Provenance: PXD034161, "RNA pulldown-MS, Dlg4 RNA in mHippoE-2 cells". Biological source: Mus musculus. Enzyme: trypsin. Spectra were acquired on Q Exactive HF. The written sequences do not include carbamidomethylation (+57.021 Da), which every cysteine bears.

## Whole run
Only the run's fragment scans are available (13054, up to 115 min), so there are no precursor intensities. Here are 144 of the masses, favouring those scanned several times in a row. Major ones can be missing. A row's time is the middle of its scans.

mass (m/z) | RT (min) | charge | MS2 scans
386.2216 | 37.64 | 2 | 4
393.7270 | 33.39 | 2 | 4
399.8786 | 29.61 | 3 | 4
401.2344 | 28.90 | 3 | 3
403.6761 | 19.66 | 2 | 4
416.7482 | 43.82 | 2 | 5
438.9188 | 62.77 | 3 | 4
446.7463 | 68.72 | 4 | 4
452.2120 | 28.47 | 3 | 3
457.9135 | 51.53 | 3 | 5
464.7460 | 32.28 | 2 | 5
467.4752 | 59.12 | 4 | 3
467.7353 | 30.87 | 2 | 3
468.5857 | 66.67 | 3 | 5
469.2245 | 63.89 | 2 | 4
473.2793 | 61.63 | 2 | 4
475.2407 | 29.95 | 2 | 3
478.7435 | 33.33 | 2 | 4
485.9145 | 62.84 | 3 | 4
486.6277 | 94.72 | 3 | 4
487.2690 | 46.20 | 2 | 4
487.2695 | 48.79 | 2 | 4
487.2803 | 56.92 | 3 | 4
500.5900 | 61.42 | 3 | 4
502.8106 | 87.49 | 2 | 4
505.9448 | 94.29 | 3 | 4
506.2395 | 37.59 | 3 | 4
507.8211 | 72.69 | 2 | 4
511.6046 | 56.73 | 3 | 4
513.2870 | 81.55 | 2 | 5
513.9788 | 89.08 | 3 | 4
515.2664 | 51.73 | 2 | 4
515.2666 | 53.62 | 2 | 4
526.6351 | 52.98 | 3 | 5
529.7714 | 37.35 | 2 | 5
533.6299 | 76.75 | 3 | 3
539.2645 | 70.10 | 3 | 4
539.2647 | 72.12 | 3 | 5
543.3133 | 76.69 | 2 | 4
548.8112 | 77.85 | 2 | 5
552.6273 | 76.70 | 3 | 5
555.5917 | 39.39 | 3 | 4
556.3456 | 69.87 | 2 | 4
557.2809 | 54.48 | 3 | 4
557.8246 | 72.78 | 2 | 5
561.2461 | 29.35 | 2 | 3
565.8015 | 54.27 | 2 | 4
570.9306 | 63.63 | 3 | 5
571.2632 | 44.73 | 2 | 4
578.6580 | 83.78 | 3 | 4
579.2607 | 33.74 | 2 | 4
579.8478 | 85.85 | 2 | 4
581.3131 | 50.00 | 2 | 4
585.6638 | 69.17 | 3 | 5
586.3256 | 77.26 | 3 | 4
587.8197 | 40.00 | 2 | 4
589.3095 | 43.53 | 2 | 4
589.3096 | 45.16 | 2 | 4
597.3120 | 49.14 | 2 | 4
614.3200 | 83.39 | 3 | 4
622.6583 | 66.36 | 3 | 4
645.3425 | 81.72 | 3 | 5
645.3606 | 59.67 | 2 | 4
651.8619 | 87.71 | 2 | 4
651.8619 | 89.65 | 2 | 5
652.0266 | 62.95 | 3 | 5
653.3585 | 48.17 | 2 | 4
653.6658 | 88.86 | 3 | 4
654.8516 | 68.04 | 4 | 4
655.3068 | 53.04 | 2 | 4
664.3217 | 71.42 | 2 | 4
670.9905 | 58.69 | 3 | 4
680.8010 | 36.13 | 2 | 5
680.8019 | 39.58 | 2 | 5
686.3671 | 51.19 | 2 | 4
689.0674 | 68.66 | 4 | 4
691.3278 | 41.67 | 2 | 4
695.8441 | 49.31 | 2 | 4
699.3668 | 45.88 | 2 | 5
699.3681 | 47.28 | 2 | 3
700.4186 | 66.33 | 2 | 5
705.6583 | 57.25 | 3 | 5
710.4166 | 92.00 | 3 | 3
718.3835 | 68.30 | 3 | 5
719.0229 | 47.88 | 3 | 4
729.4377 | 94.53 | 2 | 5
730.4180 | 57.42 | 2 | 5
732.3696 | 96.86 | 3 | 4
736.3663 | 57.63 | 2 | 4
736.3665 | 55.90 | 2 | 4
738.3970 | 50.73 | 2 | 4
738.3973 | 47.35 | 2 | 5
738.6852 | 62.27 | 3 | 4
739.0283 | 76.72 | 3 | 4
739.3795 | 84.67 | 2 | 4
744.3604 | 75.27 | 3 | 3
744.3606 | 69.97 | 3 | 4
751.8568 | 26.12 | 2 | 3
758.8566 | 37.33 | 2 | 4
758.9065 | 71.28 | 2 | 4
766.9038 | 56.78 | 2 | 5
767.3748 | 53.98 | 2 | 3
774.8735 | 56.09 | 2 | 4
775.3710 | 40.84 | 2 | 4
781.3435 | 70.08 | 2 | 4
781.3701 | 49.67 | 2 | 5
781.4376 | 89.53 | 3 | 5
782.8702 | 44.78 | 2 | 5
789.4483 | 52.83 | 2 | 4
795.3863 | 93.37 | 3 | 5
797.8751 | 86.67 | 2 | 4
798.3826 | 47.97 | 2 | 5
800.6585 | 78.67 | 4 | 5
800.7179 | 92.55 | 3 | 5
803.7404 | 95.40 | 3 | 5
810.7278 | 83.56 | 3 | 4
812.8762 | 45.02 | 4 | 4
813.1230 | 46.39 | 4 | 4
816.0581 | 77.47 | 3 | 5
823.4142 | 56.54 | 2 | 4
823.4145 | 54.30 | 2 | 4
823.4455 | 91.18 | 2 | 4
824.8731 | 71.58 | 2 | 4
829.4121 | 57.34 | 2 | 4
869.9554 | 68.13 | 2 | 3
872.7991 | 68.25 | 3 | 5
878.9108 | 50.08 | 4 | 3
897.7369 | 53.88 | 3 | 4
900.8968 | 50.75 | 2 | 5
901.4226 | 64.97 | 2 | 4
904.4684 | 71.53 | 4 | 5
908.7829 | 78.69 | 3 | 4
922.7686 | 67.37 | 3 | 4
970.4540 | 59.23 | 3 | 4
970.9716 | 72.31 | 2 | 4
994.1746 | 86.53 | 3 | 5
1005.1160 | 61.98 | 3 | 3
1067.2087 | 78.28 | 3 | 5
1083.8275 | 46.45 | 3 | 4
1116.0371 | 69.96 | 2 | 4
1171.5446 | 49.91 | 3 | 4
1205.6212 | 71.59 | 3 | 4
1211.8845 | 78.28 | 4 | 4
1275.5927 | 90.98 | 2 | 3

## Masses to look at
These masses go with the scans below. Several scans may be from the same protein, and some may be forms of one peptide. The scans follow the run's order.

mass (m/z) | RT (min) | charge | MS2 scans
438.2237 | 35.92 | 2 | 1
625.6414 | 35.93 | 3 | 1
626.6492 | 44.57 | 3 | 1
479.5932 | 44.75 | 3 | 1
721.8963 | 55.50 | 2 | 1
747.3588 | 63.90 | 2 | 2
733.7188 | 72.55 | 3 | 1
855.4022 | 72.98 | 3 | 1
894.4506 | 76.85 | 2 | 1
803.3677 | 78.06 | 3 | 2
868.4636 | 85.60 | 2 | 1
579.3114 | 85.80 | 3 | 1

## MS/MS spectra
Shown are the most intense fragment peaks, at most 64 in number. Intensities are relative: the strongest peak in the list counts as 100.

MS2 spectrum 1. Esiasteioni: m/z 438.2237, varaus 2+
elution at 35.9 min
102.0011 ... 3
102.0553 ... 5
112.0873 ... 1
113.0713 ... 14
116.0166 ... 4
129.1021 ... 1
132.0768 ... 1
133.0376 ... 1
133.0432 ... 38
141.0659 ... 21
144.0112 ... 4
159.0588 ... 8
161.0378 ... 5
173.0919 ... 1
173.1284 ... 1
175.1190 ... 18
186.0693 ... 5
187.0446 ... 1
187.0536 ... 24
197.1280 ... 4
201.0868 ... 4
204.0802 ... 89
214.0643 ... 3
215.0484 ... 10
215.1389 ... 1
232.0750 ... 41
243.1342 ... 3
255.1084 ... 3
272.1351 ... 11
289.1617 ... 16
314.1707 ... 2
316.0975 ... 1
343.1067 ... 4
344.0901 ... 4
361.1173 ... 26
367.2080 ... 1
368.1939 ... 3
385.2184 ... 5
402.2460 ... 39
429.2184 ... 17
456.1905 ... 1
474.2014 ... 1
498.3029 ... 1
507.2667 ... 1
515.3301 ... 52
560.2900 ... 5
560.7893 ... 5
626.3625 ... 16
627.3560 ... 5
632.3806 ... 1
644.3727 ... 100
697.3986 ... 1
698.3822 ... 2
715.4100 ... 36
Identified fragments: 175.1190 [y1 +R], 289.1617 [y2 +N], 402.2460 [y3 +L], 515.3301 [y4 +L], 644.3727 [y5 +E], 715.4100 [y6 +A], 232.0750 [b2 +CA], 361.1173 [b3 +E], 474.2014 [b4 +L], 272.1351 [y2-NH3], 385.2184 [y3-NH3], 498.3029 [y4-NH3], 626.3625 [y5-H2O], 697.3986 [y6-H2O], 698.3822 [y6-NH3], 214.0643 [b2-H2O], 343.1067 [b3-H2O], 456.1905 [b4-H2O], 133.0432 [a1], 204.0802 [a2], 429.2184 [precursor-H2O^2], 173.0919 [AE-CO internal], 201.0868 [AE internal], 215.1389 [EL-CO internal], 243.1342 [EL internal], 314.1707 [AEL internal], 102.0553 [imm. E], 112.0873 [imm. R-NH3]
Peptide: CAELLNR
Probability correct: 0.99
Source protein: tRNA-dihydrouridine(47) synthase [NAD(P)(+)]-like (Dus3l, Q91XI1)

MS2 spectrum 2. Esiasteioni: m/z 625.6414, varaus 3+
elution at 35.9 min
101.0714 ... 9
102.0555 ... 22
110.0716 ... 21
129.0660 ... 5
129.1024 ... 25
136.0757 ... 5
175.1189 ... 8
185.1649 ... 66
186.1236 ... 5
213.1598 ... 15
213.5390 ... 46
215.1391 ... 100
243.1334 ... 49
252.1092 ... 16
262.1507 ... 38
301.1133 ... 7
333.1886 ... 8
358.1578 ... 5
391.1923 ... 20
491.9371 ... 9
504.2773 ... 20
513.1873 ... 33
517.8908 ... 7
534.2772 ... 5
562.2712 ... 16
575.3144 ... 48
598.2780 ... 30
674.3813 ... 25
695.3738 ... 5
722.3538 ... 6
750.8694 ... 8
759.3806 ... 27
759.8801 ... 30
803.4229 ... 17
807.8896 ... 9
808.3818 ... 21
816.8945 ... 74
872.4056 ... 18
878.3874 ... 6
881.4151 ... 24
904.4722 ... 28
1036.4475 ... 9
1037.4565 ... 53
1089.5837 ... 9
Identified fragments: 175.1189 [y1 +R], 262.1507 [y2 +S], 391.1923 [y3 +E], 504.2773 [y4 +I], 575.3144 [y5 +A], 674.3813 [y6 +V], 803.4229 [y7 +E], 904.4722 [y8 +T], 1089.5837 [y10 +GK], 759.3806 [y14^2], 816.8945 [y15^2 +D], 881.4151 [y16^2 +E], 243.1334 [b2 +LE], 358.1578 [b3 +D], 722.3538 [y13-NH3^2], 750.8694 [y14-NH3^2], 807.8896 [y15-H2O^2], 808.3818 [y15-NH3^2], 872.4056 [y16-H2O^2], 215.1391 [a2], 186.1236 [GK internal], 301.1133 [DGQ internal], 101.0714 [imm. Q], 102.0555 [imm. E], 759.8801 [y14^2 isotope]
Peptide: LEDGQENGKTEVAIESR
Probability correct: 0.99
Source protein: tRNA-dihydrouridine(47) synthase [NAD(P)(+)]-like (Dus3l, Q91XI1)

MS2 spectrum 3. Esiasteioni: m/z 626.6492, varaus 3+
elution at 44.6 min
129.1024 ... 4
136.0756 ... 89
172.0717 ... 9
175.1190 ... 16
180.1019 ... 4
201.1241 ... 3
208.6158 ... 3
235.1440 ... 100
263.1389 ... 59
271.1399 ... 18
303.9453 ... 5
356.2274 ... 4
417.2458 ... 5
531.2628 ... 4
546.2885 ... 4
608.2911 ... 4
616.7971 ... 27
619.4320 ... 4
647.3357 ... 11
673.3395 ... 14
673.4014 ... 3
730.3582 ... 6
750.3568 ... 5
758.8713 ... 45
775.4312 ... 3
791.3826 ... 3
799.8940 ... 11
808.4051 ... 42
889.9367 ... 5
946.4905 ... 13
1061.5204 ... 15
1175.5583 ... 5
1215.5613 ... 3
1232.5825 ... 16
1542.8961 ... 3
Identified fragments: -
Peptide: unknown

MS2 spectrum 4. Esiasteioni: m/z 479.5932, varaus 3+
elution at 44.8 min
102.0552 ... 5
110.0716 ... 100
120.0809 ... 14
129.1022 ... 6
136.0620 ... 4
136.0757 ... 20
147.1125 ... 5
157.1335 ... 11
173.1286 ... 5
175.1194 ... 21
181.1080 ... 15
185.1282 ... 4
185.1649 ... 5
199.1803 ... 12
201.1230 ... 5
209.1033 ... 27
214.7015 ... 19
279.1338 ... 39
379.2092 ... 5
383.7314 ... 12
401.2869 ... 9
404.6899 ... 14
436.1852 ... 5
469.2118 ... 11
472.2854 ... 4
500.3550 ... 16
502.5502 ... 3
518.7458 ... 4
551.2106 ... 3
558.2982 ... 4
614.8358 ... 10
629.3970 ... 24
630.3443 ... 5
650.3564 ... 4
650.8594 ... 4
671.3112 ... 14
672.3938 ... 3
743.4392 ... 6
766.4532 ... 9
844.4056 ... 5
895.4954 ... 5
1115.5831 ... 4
Identified fragments: 175.1194 [y1 +R], 401.2869 [y3 +LL], 500.3550 [y4 +V], 629.3970 [y5 +E], 766.4532 [y6 +H], 383.7314 [y6^2], 895.4954 [y7 +E], 1115.5831 [y9 +GY], 558.2982 [y9^2], 614.8358 [y10^2 +I], 650.3564 [y11^2 +A], 209.1033 [b2 +HA], 379.2092 [b4 +IG], 671.3112 [b6 +YE], 404.6899 [b7^2 +H], 469.2118 [b8^2 +E], 518.7458 [b9^2 +V], 181.1080 [a2], 157.1335 [AI-CO internal], 185.1282 [AI internal], 102.0552 [imm. E], 110.0716 [imm. H], 136.0757 [imm. Y], 650.8594 [y11^2 isotope]
Peptide: HAIGYEHEVLLR
Probability correct: 0.99
Source protein: CDAN1-interacting nuclease 1 (Cdin1, Q3U4G0)

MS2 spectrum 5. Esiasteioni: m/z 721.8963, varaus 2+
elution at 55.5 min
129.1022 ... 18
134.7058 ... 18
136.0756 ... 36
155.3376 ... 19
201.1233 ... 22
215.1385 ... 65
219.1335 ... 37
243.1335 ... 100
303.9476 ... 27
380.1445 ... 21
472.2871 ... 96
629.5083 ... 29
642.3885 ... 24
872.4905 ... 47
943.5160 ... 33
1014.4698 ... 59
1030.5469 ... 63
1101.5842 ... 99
Identified fragments: 472.2871 [y4], 642.3885 [y6 +AV], 872.4905 [y8 +TE], 943.5160 [y9 +A], 1030.5469 [y10 +S], 1101.5842 [y11 +A], 243.1335 [b2 +EL], 215.1385 [a2], 201.1233 [IS internal]
Peptide: ELVASATEAVPISR
Probability correct: 0.99
Source protein: Protein PRRC2A (Prrc2a, Q7TSC1)

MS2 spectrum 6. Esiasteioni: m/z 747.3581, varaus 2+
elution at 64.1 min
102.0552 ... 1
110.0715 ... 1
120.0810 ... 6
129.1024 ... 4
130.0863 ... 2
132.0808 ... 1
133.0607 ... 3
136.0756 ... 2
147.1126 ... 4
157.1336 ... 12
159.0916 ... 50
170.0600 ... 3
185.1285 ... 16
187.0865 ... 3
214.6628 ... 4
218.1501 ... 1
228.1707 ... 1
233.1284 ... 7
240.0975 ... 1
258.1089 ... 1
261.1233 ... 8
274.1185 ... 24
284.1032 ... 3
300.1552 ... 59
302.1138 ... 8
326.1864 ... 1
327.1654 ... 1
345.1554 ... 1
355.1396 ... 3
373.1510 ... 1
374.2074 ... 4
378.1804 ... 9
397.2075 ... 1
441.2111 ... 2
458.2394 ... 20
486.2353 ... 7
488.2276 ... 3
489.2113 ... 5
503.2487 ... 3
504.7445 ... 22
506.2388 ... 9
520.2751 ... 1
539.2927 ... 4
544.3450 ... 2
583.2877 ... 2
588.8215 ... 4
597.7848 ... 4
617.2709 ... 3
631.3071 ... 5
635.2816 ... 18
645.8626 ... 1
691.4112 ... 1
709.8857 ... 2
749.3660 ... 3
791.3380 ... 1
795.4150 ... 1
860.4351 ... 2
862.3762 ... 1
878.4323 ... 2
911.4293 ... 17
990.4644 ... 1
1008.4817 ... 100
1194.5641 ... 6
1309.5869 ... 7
Identified fragments: 147.1126 [y1 +K], 218.1501 [y2 +A], 378.1804 [y3 +C], 506.2388 [y4 +Q], 635.2816 [y5 +E], 911.4293 [y7 +YI], 1008.4817 [y8 +P], 504.7445 [y8^2], 1194.5641 [y9 +W], 597.7848 [y9^2], 1309.5869 [y10 +D], 185.1285 [b2 +LA], 300.1552 [b3 +D], 486.2353 [b4 +W], 583.2877 [b5 +P], 129.1024 [y1-H2O], 130.0863 [y1-NH3], 488.2276 [y4-H2O], 489.2113 [y4-NH3], 617.2709 [y5-H2O], 990.4644 [y8-H2O], 157.1336 [a2], 458.2394 [a4], 233.1284 [PY-CO internal], 240.0975 [EQ-H2O internal], 258.1089 [EQ internal], 261.1233 [PY internal], 274.1185 [DW-CO internal], 302.1138 [DW internal], 373.1510 [ADW internal], 374.2074 [PYI internal], 503.2487 [PYIE internal], 631.3071 [PYIEQ internal], 791.3380 [PYIEQC internal], 102.0552 [imm. E], 136.0756 [imm. Y], 159.0916 [imm. W]
Peptide: LADWPYIEQCAK
Probability correct: 0.99
Source protein: tRNA-dihydrouridine(47) synthase [NAD(P)(+)]-like (Dus3l, Q91XI1)

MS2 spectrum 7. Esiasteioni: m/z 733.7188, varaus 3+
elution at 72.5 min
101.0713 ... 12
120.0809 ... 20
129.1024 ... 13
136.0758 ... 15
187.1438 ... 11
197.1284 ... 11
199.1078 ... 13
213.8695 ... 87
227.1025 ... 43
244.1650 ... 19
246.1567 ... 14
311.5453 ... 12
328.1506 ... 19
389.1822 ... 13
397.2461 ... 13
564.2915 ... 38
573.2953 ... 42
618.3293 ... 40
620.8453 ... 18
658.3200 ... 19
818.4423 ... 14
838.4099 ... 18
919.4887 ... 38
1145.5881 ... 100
Identified fragments: 244.1650 [y2 +PK], 618.3293 [y6], 818.4423 [y8 +TV], 919.4887 [y9 +T], 1145.5881 [y11 +PE], 573.2953 [y11^2], 658.3200 [b6], 129.1024 [y1-H2O], 564.2915 [y11-H2O^2], 197.1284 [b2-H2O], 838.4099 [b8-H2O], 187.1438 [a2], 199.1078 [PT internal], 227.1025 [PE internal], 328.1506 [PET internal], 397.2461 [PTVV internal], 101.0713 [imm. Q]
Peptide: LTQSPMPTVVPETTVAMATPK
Probability correct: 0.90
Source protein: tRNA-dihydrouridine(47) synthase [NAD(P)(+)]-like (Dus3l, Q91XI1)

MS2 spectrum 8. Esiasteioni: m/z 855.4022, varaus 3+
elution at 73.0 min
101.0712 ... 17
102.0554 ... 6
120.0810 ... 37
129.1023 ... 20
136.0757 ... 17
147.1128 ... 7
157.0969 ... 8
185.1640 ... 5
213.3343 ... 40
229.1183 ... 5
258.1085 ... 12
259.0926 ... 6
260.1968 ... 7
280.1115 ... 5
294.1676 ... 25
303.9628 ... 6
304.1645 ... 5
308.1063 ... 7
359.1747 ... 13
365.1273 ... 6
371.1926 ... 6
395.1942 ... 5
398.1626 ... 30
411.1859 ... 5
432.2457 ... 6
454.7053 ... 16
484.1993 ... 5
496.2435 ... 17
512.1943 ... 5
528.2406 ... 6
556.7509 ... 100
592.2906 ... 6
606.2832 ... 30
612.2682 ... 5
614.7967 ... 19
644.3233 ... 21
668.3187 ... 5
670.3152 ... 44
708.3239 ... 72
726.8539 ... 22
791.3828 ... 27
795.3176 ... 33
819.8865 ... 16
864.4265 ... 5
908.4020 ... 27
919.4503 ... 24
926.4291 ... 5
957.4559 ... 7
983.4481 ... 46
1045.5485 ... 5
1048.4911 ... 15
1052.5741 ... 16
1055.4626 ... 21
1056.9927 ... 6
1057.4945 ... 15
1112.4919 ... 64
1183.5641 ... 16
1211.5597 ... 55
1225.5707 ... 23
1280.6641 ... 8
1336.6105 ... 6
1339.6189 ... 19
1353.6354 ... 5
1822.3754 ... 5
Identified fragments: 147.1128 [y1 +K], 395.1942 [y3 +M[+15.9949]T], 496.2435 [y4 +T], 708.3239 [y6 +PD], 926.4291 [y8 +AF], 983.4481 [y9 +G], 1225.5707 [y11 +LE], 1353.6354 [y12 +Q], 294.1676 [b2 +RH], 795.3176 [b6], 398.1626 [b6^2], 908.4020 [b7 +I], 454.7053 [b7^2], 1055.4626 [b8 +F], 528.2406 [b8^2], 1112.4919 [b9 +G], 556.7509 [b9^2], 1211.5597 [b10 +V], 606.2832 [b10^2], 1339.6189 [b11 +Q], 670.3152 [b11^2], 726.8539 [b12^2 +L], 791.3828 [b13^2 +E], 819.8865 [b14^2 +G], 129.1023 [y1-H2O], 432.2457 [y4-CH4SO], 644.3233 [y6-CH4SO], 919.4503 [y9-CH4SO], 1048.4911 [y10-CH4SO], 1336.6105 [y12-NH3], 668.3187 [y12-H2O^2], 1183.5641 [a10], 157.0969 [GV internal], 229.1183 [DI internal], 258.1085 [EGA internal], 304.1645 [FGV internal], 371.1926 [QLE internal], 101.0712 [imm. Q], 102.0554 [imm. E], 120.0810 [imm. F]
Peptide: RHPCEDIFGVQLEGAFPDTM[+15.9949]TK
Probability correct: 0.99
Source protein: tRNA-dihydrouridine(47) synthase [NAD(P)(+)]-like (Dus3l, Q91XI1)

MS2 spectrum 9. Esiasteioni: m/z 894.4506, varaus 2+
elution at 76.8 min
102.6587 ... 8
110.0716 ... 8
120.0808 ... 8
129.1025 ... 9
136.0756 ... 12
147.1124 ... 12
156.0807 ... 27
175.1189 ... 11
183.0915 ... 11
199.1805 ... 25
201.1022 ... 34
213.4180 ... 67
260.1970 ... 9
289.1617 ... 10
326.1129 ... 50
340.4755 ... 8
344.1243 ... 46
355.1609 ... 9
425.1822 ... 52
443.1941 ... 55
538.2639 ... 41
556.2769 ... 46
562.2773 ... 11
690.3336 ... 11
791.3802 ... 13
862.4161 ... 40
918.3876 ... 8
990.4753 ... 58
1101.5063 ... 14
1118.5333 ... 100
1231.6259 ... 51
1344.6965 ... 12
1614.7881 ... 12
Identified fragments: -
Peptide: no peptide assigned

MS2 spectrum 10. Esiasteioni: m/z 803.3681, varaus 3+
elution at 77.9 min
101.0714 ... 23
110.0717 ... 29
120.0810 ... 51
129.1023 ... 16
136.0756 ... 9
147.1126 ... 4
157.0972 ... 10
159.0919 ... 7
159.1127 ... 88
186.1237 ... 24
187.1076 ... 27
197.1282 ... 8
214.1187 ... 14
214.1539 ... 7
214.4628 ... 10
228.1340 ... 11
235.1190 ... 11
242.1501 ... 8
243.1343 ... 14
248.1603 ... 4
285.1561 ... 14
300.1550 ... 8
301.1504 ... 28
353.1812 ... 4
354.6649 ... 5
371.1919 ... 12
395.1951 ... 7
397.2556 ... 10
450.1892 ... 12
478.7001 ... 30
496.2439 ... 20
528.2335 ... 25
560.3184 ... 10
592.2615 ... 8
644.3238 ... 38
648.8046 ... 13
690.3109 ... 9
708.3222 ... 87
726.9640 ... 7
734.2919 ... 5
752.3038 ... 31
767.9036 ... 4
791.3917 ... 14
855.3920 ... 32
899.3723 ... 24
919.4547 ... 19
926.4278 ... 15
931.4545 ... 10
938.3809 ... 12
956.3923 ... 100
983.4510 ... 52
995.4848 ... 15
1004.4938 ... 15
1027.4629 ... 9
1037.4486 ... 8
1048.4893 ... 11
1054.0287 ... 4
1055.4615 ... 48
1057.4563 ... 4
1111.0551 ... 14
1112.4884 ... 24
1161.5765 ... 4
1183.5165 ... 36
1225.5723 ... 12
Relative to scan 8, the neutral mass is about 156.10 Da lighter. Recurring here: that scan's y1, y3, y4, y6, y8, y9 and y11. Shifted by that mass, divided by the ion's charge: scan 8's b7 to 752.3038 (b6 here), b8 to 899.3723 (b7 here), b8^2 to 450.1892 (b7^2 here), b9 to 956.3923 (b8 here), b9^2 to 478.7001 (b8^2 here).
Identified fragments: 147.1126 [y1 +K], 248.1603 [y2 +T], 395.1951 [y3 +M[+15.9949]], 496.2439 [y4 +T], 708.3222 [y6 +PD], 354.6649 [y6^2], 855.3920 [y7 +F], 926.4278 [y8 +A], 983.4510 [y9 +G], 1112.4884 [y10 +E], 1225.5723 [y11 +L], 235.1190 [b2 +HP], 752.3038 [b6], 899.3723 [b7 +F], 450.1892 [b7^2], 956.3923 [b8 +G], 478.7001 [b8^2], 1055.4615 [b9 +V], 528.2335 [b9^2], 1183.5165 [b10 +Q], 592.2615 [b10^2], 648.8046 [b11^2 +L], 129.1023 [y1-H2O], 644.3238 [y6-CH4SO], 690.3109 [y6-H2O], 791.3917 [y7-CH4SO], 919.4547 [y9-CH4SO], 1048.4893 [y10-CH4SO], 1161.5765 [y11-CH4SO], 734.2919 [b6-H2O], 938.3809 [b8-H2O], 1037.4486 [b9-H2O], 1027.4629 [a9], 157.0972 [GV internal], 214.1539 [QL-CO internal], 228.1340 [VQ internal], 242.1501 [QL internal], 243.1343 [LE internal], 285.1561 [GVQ internal], 300.1550 [LEG internal], 353.1812 [QLE-H2O internal], 371.1919 [QLE internal], 101.0714 [imm. Q], 110.0717 [imm. H], 120.0810 [imm. F]
Peptide: HPCEDIFGVQLEGAFPDTM[+15.9949]TK
Probability correct: 0.99
Source protein: tRNA-dihydrouridine(47) synthase [NAD(P)(+)]-like (Dus3l, Q91XI1)

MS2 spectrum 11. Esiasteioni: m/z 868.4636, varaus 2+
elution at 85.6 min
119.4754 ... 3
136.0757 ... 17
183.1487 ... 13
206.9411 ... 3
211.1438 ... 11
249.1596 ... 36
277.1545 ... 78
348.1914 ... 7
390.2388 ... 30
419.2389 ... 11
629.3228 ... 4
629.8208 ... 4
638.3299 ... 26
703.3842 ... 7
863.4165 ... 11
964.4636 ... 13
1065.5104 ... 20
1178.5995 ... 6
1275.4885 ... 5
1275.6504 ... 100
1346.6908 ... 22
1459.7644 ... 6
Identified fragments: 419.2389 [y3 +PFR], 703.3842 [y6 +GNL], 863.4165 [y7 +C], 964.4636 [y8 +T], 1065.5104 [y9 +T], 1178.5995 [y10 +L], 1275.6504 [y11 +P], 638.3299 [y11^2], 1346.6908 [y12 +A], 1459.7644 [y13 +L], 277.1545 [b2 +LY], 390.2388 [b3 +L], 629.3228 [y11-H2O^2], 629.8208 [y11-NH3^2], 249.1596 [a2], 183.1487 [PL-CO internal], 211.1438 [PL internal], 348.1914 [YLA internal], 136.0757 [imm. Y]
Peptide: LYLAPLTTCGNLPFR
Probability correct: 0.99
Source protein: tRNA-dihydrouridine(47) synthase [NAD(P)(+)]-like (Dus3l, Q91XI1)

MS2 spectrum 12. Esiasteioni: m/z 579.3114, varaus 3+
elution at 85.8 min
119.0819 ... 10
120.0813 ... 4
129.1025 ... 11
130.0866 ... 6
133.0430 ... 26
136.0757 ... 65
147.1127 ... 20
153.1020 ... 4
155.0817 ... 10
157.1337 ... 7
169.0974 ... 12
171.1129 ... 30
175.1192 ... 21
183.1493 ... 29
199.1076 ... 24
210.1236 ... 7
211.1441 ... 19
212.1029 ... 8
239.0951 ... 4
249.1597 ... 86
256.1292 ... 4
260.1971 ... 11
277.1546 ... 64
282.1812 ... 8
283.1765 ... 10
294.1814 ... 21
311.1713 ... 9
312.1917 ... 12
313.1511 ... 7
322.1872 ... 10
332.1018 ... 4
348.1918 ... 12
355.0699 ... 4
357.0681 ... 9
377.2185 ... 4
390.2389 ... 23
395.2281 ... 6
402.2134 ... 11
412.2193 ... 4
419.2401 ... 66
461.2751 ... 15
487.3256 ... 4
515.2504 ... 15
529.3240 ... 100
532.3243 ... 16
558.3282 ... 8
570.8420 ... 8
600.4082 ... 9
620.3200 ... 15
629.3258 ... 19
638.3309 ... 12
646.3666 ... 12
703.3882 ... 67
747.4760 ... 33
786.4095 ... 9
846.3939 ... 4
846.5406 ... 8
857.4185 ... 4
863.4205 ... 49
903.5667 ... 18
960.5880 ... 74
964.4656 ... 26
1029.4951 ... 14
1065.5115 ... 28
Same neutral mass as scan 11, at another charge and at about the same time. The peaks in common include that scan's b2, b3, y3, y6, y7, y8, y9 and y11^2.
Identified fragments: 175.1192 [y1 +R], 322.1872 [y2 +F], 419.2401 [y3 +P], 210.1236 [y3^2], 532.3243 [y4 +L], 646.3666 [y5 +N], 703.3882 [y6 +G], 863.4205 [y7 +C], 964.4656 [y8 +T], 1065.5115 [y9 +T], 638.3309 [y11^2 +PL], 277.1546 [b2 +LY], 390.2389 [b3 +L], 461.2751 [b4 +A], 558.3282 [b5 +P], 402.2134 [y3-NH3], 846.3939 [y7-NH3], 629.3258 [y11-H2O^2], 249.1597 [a2], 169.0974 [AP internal], 183.1493 [PL-CO internal], 211.1441 [PL internal], 282.1812 [LAP internal], 294.1814 [PLT-H2O internal], 312.1917 [PLT internal], 332.1018 [CGN internal], 348.1918 [YLA internal], 120.0813 [imm. F], 133.0430 [imm. C(cam)], 136.0757 [imm. Y]
Peptide: LYLAPLTTCGNLPFR
Probability correct: 0.99
Source protein: tRNA-dihydrouridine(47) synthase [NAD(P)(+)]-like (Dus3l, Q91XI1)
Further peaks fit a co-eluting peptide: TPGGVFLNLLK (2+), giving 147.1127 [y1], 199.1076 [b2], 256.1292 [b3], 260.1971 [y2], 313.1511 [b4], 412.2193 [b5], 487.3256 [y4], 600.4082 [y5], 747.4760 [y6], 786.4095 [b8], 846.5406 [y7], 903.5667 [y8], 960.5880 [y9]

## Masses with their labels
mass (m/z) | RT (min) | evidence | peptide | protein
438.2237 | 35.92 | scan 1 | CAELLNR | Dus3l
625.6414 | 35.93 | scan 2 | LEDGQENGKTEVAIESR | Dus3l
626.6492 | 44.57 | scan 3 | unknown | -
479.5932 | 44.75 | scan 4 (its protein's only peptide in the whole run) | HAIGYEHEVLLR | Cdin1 (rests on one peptide)
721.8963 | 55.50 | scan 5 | ELVASATEAVPISR | Prrc2a
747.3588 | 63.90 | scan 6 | LADWPYIEQCAK | Dus3l
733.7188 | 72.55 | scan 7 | LTQSPMPTVVPETTVAMATPK | Dus3l
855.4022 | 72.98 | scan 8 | RHPCEDIFGVQLEGAFPDTM[+15.9949]TK | Dus3l
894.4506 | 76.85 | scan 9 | unknown | -
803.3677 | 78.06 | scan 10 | HPCEDIFGVQLEGAFPDTM[+15.9949]TK | Dus3l
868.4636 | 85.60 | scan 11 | LYLAPLTTCGNLPFR | Dus3l
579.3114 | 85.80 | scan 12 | LYLAPLTTCGNLPFR | Dus3l

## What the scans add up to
- Scans 1, 2, 6, 7, 8, 10, 11 and 12: 7 peptides of tRNA-dihydrouridine(47) synthase [NAD(P)(+)]-like (Dus3l, Q91XI1). These scans cover residues 68-84, 224-244, 294-308, 342-370 and 463-474 of its 637 residues.